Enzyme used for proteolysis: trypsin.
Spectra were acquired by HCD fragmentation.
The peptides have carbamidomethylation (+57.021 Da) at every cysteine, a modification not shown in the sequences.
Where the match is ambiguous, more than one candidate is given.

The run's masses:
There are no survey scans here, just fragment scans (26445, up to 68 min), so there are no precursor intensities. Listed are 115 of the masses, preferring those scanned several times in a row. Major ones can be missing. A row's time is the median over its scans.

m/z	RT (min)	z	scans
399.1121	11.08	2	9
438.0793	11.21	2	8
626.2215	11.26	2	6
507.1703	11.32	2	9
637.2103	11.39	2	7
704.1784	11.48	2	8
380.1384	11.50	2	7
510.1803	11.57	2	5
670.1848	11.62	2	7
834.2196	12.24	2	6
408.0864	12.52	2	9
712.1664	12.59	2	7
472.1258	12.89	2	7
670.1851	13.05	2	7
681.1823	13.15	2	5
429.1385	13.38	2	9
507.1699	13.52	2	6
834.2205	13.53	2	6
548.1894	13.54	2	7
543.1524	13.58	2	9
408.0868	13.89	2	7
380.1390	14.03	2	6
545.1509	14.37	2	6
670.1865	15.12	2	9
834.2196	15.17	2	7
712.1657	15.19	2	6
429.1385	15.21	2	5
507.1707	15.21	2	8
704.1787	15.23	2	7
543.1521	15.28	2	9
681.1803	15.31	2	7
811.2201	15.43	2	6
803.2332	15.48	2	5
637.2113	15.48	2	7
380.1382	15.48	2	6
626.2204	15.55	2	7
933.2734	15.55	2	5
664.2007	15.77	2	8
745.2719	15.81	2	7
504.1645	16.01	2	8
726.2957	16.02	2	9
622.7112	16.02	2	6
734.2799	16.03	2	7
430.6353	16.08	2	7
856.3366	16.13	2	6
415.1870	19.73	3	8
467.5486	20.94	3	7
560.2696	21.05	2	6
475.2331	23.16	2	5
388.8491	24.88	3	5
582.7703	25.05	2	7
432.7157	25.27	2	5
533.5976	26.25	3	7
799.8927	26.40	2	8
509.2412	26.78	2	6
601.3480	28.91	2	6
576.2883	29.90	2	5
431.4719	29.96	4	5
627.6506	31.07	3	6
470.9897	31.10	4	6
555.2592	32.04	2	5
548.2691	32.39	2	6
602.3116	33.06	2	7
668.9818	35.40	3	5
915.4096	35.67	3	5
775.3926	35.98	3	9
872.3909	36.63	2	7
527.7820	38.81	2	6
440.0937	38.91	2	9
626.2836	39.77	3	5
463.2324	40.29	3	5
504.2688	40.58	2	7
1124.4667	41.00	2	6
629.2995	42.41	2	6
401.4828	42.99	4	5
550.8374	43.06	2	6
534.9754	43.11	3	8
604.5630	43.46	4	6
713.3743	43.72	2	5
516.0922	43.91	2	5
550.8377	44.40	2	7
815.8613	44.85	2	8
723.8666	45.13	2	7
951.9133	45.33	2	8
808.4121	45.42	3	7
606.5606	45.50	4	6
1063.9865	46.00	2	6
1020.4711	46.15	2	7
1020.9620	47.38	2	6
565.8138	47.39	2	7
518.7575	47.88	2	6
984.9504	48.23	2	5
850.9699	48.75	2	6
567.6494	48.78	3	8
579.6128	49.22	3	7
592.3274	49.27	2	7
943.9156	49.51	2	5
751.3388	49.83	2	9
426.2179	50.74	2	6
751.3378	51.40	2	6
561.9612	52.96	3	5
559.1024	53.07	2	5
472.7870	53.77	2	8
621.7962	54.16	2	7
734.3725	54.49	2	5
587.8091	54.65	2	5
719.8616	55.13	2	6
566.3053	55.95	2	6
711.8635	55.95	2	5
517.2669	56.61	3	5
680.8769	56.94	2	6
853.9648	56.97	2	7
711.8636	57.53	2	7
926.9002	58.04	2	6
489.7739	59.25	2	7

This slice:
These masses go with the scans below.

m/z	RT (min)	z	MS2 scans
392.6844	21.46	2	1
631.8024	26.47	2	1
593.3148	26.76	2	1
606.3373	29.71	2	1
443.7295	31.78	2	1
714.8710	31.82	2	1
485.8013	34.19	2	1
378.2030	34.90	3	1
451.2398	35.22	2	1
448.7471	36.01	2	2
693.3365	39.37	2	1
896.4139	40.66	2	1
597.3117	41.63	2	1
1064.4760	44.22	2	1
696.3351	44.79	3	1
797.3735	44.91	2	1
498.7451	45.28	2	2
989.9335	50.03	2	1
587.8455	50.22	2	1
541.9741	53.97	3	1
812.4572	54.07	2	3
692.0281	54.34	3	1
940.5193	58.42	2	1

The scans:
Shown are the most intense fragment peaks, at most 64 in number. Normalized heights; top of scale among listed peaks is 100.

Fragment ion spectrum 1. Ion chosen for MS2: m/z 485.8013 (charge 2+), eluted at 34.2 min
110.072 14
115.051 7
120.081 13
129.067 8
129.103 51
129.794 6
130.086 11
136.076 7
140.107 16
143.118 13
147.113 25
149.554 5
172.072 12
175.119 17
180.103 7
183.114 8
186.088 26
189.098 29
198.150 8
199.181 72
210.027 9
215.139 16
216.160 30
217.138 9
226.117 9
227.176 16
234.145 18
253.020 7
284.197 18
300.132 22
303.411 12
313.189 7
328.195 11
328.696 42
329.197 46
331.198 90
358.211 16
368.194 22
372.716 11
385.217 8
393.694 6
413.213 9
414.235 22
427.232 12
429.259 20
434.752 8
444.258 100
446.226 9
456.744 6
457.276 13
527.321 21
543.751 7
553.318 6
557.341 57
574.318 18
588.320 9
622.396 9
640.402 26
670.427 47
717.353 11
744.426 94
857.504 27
Identified fragments:
- 129.103: y1-H2O
- 130.086: y1-NH3
- 147.113: y1
- 199.181: a2
- 227.176: b2
- 234.145: y2
- 284.197: b3
- 313.189: y3-H2O
- 331.198: y3
- 372.716: y7^2
- 414.235: int GIKD
- 429.259: y8^2
- 446.226: y4
- 574.318: y5
- 622.396: b6-H2O
- 640.402: b6
- 744.426: y7
- 857.504: y8
Best match: ILGIKDPSK
Posterior probability: 99%

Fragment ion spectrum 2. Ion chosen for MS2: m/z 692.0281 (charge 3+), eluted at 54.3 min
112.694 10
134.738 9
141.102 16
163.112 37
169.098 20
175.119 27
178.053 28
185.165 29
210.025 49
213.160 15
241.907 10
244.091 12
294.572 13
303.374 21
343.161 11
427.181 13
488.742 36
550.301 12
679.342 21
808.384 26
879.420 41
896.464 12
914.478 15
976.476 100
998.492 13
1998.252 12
Identified fragments:
- 141.102: int AP-CO
- 169.098: int AP
- 175.119: y1
- 185.165: a2
- 213.160: b2
- 427.181: int PAEE
- 488.742: y8^2
- 550.301: y4
- 679.342: y5
- 808.384: y6
- 879.420: y7
- 914.478: b8
- 976.476: y8
Best match: VLEDKELSLAPAEELFDR
Posterior probability: 90%

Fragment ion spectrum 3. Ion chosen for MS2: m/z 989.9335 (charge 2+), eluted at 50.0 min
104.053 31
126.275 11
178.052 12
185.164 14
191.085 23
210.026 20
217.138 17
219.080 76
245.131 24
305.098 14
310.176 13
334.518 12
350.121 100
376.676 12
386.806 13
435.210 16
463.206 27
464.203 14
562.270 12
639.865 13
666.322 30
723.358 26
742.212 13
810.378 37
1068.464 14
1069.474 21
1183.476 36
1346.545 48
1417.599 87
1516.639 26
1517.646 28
Identified fragments:
- 104.053: imm. M
- 191.085: a2
- 219.080: b2
- 310.176: y2
- 666.322: y5
- 810.378: y7
- 1068.464: y9
- 1183.476: y10
Best match: SMM[+15.9949]LVAFDEESGPCVYK
Posterior probability: 65%
Alternative assignments: SMMLVAFDEESGP[+15.9949]CVYK (20%); other (15%)

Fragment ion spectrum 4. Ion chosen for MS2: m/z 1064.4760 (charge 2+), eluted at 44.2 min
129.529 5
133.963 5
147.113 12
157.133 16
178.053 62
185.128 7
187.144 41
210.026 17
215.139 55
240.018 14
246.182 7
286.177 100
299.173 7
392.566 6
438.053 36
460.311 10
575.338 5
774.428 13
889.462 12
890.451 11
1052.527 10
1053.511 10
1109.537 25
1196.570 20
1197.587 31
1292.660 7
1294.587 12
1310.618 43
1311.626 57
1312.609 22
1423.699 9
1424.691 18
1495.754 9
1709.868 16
Identified fragments: nothing assigned
Best match: unidentified

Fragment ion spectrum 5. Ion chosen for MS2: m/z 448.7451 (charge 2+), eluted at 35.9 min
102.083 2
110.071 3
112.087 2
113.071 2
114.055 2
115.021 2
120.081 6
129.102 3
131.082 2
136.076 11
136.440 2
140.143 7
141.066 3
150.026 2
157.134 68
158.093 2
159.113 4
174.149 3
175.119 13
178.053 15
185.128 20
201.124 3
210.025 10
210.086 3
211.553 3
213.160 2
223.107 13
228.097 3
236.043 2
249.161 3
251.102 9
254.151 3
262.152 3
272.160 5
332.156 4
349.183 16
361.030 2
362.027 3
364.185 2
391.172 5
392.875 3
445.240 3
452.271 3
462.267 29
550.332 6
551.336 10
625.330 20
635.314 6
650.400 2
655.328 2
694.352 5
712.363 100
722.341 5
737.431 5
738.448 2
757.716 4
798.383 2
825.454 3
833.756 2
Identified fragments:
- 112.087: imm. R-NH3
- 136.076: imm. Y
- 157.134: a2
- 158.093: y1-NH3
- 175.119: y1
- 185.128: b2
- 201.124: int LS
- 223.107: int SY-CO
- 251.102: int SY
- 254.151: b3-H2O
- 262.152: y2
- 272.160: b3
- 332.156: y3-NH3
- 349.183: y3
- 364.185: int LSY
- 445.240: y4-NH3
- 462.267: y4
- 625.330: y5
- 694.352: y6-H2O
- 712.363: y6
- 825.454: y7
Best match: ALSYLSSR
Posterior probability: 99%

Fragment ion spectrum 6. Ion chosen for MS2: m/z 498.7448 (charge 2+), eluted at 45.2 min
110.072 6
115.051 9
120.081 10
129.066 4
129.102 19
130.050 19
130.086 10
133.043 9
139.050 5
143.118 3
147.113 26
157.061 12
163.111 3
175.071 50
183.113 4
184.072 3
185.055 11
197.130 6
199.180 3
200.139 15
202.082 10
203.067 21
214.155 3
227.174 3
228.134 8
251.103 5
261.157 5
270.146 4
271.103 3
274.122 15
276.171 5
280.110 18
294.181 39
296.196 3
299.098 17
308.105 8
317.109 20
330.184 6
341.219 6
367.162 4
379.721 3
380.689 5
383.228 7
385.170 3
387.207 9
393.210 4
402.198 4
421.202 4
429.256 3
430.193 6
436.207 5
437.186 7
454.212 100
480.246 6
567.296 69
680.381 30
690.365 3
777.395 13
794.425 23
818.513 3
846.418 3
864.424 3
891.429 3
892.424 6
Identified fragments:
- 120.081: imm. F
- 129.102: y1-H2O
- 130.086: y1-NH3
- 133.043: imm. C(cam)
- 147.113: y1
- 175.071: a2
- 184.072: int SN-H2O
- 185.055: b2-H2O
- 199.180: int LI-CO
- 200.139: int NL-CO
- 202.082: int SN
- 203.067: b2
- 227.174: int LI
- 228.134: int NL
- 274.122: int IC
- 276.171: y2-H2O
- 280.110: int CF-CO
- 294.181: y2
- 299.098: b3-H2O
- 308.105: int CF
- 317.109: b3
- 341.219: int NLI
- 387.207: int LIC
- 402.198: a4
- 430.193: b4
- 437.186: y3-NH3
- 454.212: y3
- 567.296: y4
- 680.381: y5
- 777.395: y6-NH3
- 794.425: y6
- 864.424: y7-NH3
Best match: DSNLICFK
Posterior probability: 99%

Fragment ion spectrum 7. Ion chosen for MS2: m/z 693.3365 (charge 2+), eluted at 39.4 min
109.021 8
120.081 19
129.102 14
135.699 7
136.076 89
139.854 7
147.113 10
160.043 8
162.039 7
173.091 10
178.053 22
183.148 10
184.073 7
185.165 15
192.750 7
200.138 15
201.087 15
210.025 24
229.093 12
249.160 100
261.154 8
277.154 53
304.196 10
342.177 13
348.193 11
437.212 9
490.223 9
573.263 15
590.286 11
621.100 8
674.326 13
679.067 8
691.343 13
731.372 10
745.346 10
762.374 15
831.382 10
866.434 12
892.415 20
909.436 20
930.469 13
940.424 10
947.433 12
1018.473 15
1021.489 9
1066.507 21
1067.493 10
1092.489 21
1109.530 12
Identified fragments:
- 120.081: imm. F
- 129.102: y1-H2O
- 136.076: imm. Y
- 147.113: y1
- 173.091: int AT
- 201.087: int AE
- 249.160: a2
- 277.154: b2
- 304.196: y2
- 348.193: b3
- 573.263: y5-NH3
- 590.286: y5
- 691.343: y6
- 745.346: y7-NH3
- 762.374: y7
- 892.415: y8-NH3
- 909.436: y8
- 1092.489: y10-NH3
- 1109.530: y10
Best match: YLAEFATGNDR[+0.9840]K
Posterior probability: 85%
Alternative assignments: other (15%)

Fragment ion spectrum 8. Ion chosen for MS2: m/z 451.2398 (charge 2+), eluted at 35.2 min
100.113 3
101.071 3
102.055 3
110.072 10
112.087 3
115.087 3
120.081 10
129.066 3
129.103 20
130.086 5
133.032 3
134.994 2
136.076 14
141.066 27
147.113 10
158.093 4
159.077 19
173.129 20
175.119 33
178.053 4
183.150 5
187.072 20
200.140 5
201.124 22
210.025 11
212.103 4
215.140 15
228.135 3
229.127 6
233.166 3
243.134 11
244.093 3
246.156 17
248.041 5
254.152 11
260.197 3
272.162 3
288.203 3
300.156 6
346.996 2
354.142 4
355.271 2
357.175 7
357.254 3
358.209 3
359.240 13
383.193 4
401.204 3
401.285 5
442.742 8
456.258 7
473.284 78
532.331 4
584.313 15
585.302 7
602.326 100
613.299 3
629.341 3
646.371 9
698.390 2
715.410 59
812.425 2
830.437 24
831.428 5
Identified fragments:
- 102.055: imm. E
- 112.087: imm. R-NH3
- 158.093: y1-NH3
- 159.077: a2
- 175.119: y1
- 187.072: b2
- 200.140: int NI-CO
- 215.140: int LE-CO
- 228.135: int NI
- 229.127: y2-NH3
- 243.134: int LE
- 244.093: int EN
- 246.156: y2
- 272.162: a3
- 300.156: b3
- 357.175: int LEN
- 358.209: y6^2
- 359.240: y3
- 456.258: y4-NH3
- 473.284: y4
- 584.313: y5-H2O
- 585.302: y5-NH3
- 602.326: y5
- 698.390: y6-NH3
- 715.410: y6
- 812.425: y7-H2O
- 830.437: y7
Best match: ADLENIAR
Posterior probability: 99%

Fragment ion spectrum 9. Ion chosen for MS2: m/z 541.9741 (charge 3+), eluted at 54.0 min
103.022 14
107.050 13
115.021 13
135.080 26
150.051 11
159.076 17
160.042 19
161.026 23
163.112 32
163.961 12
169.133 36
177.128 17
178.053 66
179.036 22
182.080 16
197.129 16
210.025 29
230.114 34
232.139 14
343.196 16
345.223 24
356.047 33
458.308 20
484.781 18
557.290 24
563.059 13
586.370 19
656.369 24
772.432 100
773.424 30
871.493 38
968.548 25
Identified fragments:
- 159.076: b2
- 169.133: int VP-CO
- 197.129: int VP
- 230.114: b3
- 232.139: y2
- 343.196: b4
- 345.223: y3
- 458.308: y4
- 484.781: y9^2
- 557.290: b6
- 586.370: y5
- 656.369: b7
- 772.432: y7
- 871.493: y8
- 968.548: y9
Best match: TGAIVDVPVGEQLLGR
Posterior probability: 50%
Alternative assignments: TGAIVDVPVGEQILGR (50%)

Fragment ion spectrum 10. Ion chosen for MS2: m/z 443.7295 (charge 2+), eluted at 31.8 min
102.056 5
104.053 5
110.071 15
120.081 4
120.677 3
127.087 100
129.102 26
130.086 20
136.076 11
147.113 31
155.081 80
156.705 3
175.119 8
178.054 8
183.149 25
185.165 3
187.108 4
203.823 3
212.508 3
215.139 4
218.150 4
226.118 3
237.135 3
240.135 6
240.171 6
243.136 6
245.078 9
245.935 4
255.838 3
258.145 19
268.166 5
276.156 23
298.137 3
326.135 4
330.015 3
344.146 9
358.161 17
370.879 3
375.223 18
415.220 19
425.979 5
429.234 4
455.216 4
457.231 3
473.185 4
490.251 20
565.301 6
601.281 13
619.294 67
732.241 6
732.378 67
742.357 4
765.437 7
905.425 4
Identified fragments:
- 102.056: imm. E
- 127.087: a2
- 129.102: y1-H2O
- 130.086: y1-NH3
- 147.113: y1
- 155.081: b2
- 215.139: int IE-CO
- 240.171: a3
- 243.136: int IE
- 245.078: int ED
- 258.145: y2-H2O
- 268.166: b3
- 276.156: y2
- 326.135: int EDV-H2O
- 344.146: int EDV
- 358.161: int IED
- 375.223: y3
- 415.220: y7^2
- 455.216: int PIED
- 457.231: int IEDV
- 473.185: int EDVE
- 490.251: y4
- 601.281: y5-H2O
- 619.294: y5
- 732.378: y6
Best match: GPIEDVEK
Posterior probability: 99%

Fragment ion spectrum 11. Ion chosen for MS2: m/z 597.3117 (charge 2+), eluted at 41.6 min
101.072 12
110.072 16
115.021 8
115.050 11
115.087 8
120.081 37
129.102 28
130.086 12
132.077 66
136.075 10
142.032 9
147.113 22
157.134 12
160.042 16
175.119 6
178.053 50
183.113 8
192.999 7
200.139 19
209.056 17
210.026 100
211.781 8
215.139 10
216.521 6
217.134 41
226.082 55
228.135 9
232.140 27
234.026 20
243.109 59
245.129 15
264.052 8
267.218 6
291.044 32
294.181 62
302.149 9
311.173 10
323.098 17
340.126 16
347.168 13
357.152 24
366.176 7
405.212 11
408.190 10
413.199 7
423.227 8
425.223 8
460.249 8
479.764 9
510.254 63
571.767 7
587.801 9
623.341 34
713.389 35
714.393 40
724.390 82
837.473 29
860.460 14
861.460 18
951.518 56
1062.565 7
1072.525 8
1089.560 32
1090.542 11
Identified fragments:
- 101.072: imm. Q
- 120.081: imm. F
- 129.102: y1-H2O
- 130.086: y1-NH3
- 147.113: y1
- 200.139: int NI-CO
- 215.139: int IT
- 226.082: b2-NH3
- 228.135: int NI
- 243.109: b2
- 294.181: y2
- 340.126: b3-NH3
- 357.152: b3
- 405.212: y3-H2O
- 423.227: y3
- 510.254: y4
- 623.341: y5
- 724.390: y6
- 837.473: y7
- 951.518: y8
Best match: NQNITLSEFK
Posterior probability: 99%

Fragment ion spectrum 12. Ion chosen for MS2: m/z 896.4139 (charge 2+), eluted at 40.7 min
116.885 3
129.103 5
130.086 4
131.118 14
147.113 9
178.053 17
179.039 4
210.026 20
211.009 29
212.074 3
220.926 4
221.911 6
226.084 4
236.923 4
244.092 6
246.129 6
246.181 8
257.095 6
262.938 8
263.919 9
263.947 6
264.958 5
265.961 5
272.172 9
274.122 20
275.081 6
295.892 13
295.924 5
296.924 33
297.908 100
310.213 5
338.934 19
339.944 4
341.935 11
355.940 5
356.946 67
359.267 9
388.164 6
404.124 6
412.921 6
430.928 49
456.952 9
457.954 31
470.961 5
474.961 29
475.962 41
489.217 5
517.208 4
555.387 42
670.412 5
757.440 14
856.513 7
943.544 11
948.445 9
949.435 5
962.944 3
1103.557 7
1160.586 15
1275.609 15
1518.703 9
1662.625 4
Identified fragments:
- 129.103: y1-H2O
- 130.086: y1-NH3
- 147.113: y1
- 246.129: a2
- 246.181: y2
- 274.122: b2
- 310.213: int PVL
- 359.267: y3
- 388.164: b3
- 404.124: int CNE
- 517.208: b4
- 555.387: y5
- 670.412: y6
- 757.440: y7
- 856.513: y8
- 943.544: y9
- 1103.557: y10
- 1160.586: y11
- 1275.609: y12
- 1518.703: y14
Best match: LCNEDGCSVSDPVLVK
Posterior probability: 99%

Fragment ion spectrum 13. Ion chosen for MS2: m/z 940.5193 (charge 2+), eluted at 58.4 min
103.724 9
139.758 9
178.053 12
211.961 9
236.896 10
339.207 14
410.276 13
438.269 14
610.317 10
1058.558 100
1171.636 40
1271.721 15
Identified fragments:
- 438.269: int PLGAV
- 610.317: b7
- 1058.558: y10
- 1171.636: y11
Best match: EAAPLGAVLPPYLAAEAAR
Posterior probability: 60%
Alternative assignments: other (40%)

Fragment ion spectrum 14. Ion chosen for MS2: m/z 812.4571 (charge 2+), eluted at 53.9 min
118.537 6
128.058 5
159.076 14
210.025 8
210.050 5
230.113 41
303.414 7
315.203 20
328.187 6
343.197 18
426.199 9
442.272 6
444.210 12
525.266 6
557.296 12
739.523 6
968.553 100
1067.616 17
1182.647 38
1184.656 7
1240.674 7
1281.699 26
Identified fragments:
- 159.076: b2
- 230.113: b3
- 315.203: a4
- 328.187: int IVD
- 343.197: b4
- 557.296: b6
- 968.553: y9
- 1067.616: y10
- 1182.647: y11
Best match: TGAIVDVPVGEQLLGR
Posterior probability: 45%
Alternative assignments: TGAIVDVPVGEQILGR (45%)

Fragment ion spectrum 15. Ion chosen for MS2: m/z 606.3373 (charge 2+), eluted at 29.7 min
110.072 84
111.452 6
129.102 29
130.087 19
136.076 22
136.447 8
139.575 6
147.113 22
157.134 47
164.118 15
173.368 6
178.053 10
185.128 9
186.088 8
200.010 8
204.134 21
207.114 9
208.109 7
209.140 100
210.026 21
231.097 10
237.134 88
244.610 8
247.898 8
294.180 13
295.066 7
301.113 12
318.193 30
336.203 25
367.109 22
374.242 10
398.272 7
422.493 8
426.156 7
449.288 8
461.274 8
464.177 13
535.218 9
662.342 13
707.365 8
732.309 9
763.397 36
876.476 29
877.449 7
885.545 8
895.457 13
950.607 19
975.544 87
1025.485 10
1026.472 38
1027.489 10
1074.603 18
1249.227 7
Identified fragments:
- 110.072: imm. H
- 129.102: y1-H2O
- 130.087: y1-NH3
- 147.113: y1
- 204.134: y2
- 209.140: a2
- 237.134: b2
- 318.193: b3-H2O
- 336.203: b3
- 374.242: y4
- 449.288: b4
- 461.274: y5
- 662.342: y8
- 763.397: y9
- 876.476: y10
- 877.449: b10-H2O
- 895.457: b10
- 975.544: y11
- 1074.603: y12
Best match: HVVITGGSSGIGK
Posterior probability: 90%

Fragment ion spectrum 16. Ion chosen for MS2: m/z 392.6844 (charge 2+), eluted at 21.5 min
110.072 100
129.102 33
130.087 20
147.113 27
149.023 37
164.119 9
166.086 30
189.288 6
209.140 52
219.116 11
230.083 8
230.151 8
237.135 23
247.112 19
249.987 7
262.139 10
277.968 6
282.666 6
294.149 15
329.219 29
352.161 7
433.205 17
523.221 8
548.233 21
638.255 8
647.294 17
Identified fragments:
- 110.072: imm. H
- 129.102: y1-H2O
- 130.087: y1-NH3
- 147.113: y1
- 209.140: a2
- 237.135: b2
- 262.139: y2
- 352.161: b3
- 433.205: y4
- 523.221: b5
- 548.233: y5
- 638.255: b6
- 647.294: y6
Best match: HVDGNDK
Posterior probability: 99%

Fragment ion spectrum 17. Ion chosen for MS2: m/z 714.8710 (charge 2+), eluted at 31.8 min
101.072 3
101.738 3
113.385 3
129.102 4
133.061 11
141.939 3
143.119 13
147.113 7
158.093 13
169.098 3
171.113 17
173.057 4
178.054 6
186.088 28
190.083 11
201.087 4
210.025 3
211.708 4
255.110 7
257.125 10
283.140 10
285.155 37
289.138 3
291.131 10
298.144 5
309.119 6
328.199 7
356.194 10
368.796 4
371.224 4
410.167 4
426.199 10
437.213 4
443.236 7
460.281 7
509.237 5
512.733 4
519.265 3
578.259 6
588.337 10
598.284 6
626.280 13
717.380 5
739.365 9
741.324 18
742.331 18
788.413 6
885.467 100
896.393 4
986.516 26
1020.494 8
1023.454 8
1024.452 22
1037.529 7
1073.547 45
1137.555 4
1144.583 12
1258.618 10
Identified fragments:
- 101.072: imm. Q
- 129.102: y1-H2O
- 143.119: a2
- 147.113: y1
- 158.093: int AN-CO
- 169.098: int PA
- 171.113: b2
- 186.088: int AN
- 201.087: int AE
- 257.125: int ANA
- 285.155: b3
- 328.199: a4
- 356.194: b4
- 371.224: y3-H2O
- 426.199: b5-NH3
- 443.236: y8^2
- 460.281: y4
- 588.337: y5
- 626.280: int PAEQAE
- 717.380: y6
- 788.413: y7
- 885.467: y8
- 986.516: y9
- 1073.547: y10
- 1144.583: y11
- 1258.618: y12
Best match: VANASTPAEQAELK
Posterior probability: 99%

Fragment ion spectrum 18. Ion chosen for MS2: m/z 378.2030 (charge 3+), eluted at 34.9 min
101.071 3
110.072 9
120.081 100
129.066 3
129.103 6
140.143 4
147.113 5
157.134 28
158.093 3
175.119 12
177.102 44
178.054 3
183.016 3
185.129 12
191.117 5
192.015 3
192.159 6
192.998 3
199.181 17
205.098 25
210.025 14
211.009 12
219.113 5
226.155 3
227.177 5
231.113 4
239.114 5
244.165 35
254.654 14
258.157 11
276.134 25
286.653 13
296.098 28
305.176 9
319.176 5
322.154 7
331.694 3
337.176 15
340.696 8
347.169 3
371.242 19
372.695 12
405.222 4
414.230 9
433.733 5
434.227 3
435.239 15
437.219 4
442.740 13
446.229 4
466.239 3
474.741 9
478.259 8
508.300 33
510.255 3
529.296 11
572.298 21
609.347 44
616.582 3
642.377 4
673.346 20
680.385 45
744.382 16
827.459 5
Identified fragments:
- 110.072: imm. H
- 120.081: imm. F
- 157.134: a2
- 158.093: y1-NH3
- 175.119: y1
- 185.129: b2
- 254.654: y4-CH4SO^2
- 258.157: y2-CH4SO
- 276.134: int AGF
- 286.653: y4^2
- 305.176: y5-CH4SO^2
- 322.154: y2
- 337.176: y5^2
- 340.696: y6-CH4SO^2
- 347.169: int AGFA
- 371.242: y3-CH4SO
- 372.695: y6^2
- 414.230: y7-CH4SO^2
- 435.239: y3
- 437.219: y7-H2O^2
- 442.740: y8-CH4SO^2
- 446.229: y7^2
- 474.741: y8^2
- 478.259: y9-CH4SO^2
- 508.300: y4-CH4SO
- 510.255: y9^2
- 572.298: y4
- 609.347: y5-CH4SO
- 673.346: y5
- 680.385: y6-CH4SO
- 744.382: y6
- 827.459: y7-CH4SO
Best match: IAGFATHLM[+15.9949]R
Posterior probability: 99%

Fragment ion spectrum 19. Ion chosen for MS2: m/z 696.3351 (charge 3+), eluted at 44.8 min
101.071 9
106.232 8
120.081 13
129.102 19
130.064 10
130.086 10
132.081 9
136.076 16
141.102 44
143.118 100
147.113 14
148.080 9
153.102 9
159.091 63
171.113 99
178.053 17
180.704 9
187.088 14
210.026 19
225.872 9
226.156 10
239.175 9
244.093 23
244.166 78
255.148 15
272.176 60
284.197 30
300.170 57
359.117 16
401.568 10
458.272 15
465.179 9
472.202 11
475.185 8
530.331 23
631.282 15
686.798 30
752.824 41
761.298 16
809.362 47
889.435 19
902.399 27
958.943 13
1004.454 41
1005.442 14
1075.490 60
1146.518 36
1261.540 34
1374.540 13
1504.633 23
Identified fragments:
- 101.071: imm. Q
- 129.102: y1-H2O
- 130.086: y1-NH3
- 143.118: a2
- 147.113: y1
- 153.102: b2-H2O
- 159.091: imm. W
- 171.113: b2
- 226.156: y2-H2O
- 244.093: int DQ
- 244.166: y2
- 272.176: int LW-CO
- 284.197: b3
- 300.170: int LW
- 359.117: int DQD
- 472.202: int LDQD
- 530.331: y5
- 631.282: y12^2
- 686.798: y13-NH3^2
- 752.824: y14^2
- 809.362: y15^2
- 889.435: y8
- 902.399: y16^2
- 958.943: y17^2
- 1004.454: y9
- 1075.490: y10
- 1146.518: y11
- 1261.540: y12
- 1504.633: y14
Best match: AVLWLDQDAADDEDKSAPK
Posterior probability: 99%

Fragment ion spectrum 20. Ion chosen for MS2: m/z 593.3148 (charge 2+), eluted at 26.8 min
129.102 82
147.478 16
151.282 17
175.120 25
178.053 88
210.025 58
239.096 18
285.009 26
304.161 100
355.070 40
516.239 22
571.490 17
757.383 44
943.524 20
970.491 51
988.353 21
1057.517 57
Identified fragments:
- 175.120: y1
- 304.161: y2
- 516.239: y4
- 757.383: y6
- 970.491: y8
- 1057.517: y9
Best match: KSNVLQPDER
Posterior probability: 99%

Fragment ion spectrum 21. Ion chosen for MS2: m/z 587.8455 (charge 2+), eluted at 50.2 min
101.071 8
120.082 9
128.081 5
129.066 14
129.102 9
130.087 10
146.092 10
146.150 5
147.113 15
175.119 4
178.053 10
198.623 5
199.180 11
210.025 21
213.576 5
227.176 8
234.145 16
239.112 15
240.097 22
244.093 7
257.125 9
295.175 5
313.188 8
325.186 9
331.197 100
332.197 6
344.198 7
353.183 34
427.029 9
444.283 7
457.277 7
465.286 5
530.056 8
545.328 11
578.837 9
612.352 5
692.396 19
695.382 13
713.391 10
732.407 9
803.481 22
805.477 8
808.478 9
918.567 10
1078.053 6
Identified fragments:
- 101.071: a1
- 120.082: imm. F
- 129.102: y1-H2O
- 130.087: y1-NH3
- 147.113: y1
- 199.180: int LL-CO
- 227.176: int LL
- 234.145: y2
- 239.112: b2-H2O
- 240.097: b2-NH3
- 257.125: b2
- 313.188: y3-H2O
- 331.197: y3
- 353.183: b3-NH3
- 444.283: y4
- 465.286: b4-H2O
- 545.328: y5
- 578.837: parent-H2O^2
- 612.352: b5-H2O
- 692.396: y6
- 713.391: b6-H2O
- 805.477: y7
- 918.567: y8
Best match: QQLLFTIPSK
Posterior probability: 99%

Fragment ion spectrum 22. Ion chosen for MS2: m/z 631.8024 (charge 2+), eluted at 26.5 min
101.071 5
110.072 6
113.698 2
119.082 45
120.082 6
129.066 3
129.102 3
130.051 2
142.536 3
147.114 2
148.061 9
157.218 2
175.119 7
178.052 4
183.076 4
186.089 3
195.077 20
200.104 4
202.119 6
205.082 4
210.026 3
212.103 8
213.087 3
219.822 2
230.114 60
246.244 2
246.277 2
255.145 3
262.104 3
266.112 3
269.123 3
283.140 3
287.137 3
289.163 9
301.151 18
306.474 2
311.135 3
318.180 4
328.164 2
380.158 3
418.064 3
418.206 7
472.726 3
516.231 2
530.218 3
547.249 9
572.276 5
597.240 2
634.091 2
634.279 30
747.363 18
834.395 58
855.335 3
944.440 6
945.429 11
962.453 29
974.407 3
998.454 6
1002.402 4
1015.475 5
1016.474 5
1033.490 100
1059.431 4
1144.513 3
Identified fragments:
- 101.071: imm. Q
- 175.119: y1
- 200.104: int QA
- 202.119: a2
- 212.103: b2-H2O
- 213.087: b2-NH3
- 230.114: b2
- 269.123: int AQS-H2O
- 283.140: b3-H2O
- 287.137: int AQS
- 289.163: y2
- 301.151: b3
- 328.164: int QAQ
- 418.206: y3
- 472.726: y8-H2O^2
- 530.218: y4-NH3
- 547.249: y4
- 572.276: y10-H2O^2
- 634.279: y5
- 747.363: y6
- 834.395: y7
- 944.440: y8-H2O
- 945.429: y8-NH3
- 962.453: y8
- 1015.475: y9-H2O
- 1016.474: y9-NH3
- 1033.490: y9
- 1144.513: y10-NH3
Best match: TQAQSLSEENR
Posterior probability: 99%

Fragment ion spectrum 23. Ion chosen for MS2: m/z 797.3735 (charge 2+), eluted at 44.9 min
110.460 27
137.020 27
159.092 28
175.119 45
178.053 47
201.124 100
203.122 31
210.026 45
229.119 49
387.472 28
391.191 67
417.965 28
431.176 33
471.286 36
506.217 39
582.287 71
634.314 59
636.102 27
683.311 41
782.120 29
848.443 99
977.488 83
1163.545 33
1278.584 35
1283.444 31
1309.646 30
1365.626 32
Identified fragments:
- 159.092: imm. W
- 175.119: y1
- 201.124: a2
- 229.119: b2
- 391.191: y3
- 431.176: b4
- 506.217: y4
- 582.287: y9^2
- 634.314: y5
- 683.311: y11^2
- 848.443: y7
- 977.488: y8
- 1278.584: y10
- 1365.626: y11
Best match: DLSDWETLKDSER
Posterior probability: 99%

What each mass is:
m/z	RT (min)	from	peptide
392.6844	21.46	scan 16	HVDGNDK
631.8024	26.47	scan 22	TQAQSLSEENR
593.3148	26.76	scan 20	KSNVLQPDER
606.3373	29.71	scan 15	HVVITGGSSGIGK
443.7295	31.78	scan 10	GPIEDVEK
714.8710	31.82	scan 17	VANASTPAEQAELK
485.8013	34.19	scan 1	ILGIKDPSK
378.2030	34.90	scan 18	IAGFATHLM[+15.9949]R
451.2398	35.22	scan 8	ADLENIAR
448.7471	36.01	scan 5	ALSYLSSR
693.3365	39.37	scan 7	YLAEFATGNDR[+0.9840]K
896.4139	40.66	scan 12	LCNEDGCSVSDPVLVK
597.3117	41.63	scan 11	NQNITLSEFK
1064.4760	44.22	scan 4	unknown
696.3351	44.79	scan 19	AVLWLDQDAADDEDKSAPK
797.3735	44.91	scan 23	DLSDWETLKDSER
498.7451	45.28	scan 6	DSNLICFK
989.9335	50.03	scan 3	SMM[+15.9949]LVAFDEESGPCVYK (site uncertain)
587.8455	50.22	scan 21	QQLLFTIPSK
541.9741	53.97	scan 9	TGAIVDVPVGEQLLGR (I or L uncertain)
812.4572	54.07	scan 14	TGAIVDVPVGEQLLGR (I or L uncertain)
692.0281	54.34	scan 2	VLEDKELSLAPAEELFDR
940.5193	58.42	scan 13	EAAPLGAVLPPYLAAEAAR (uncertain)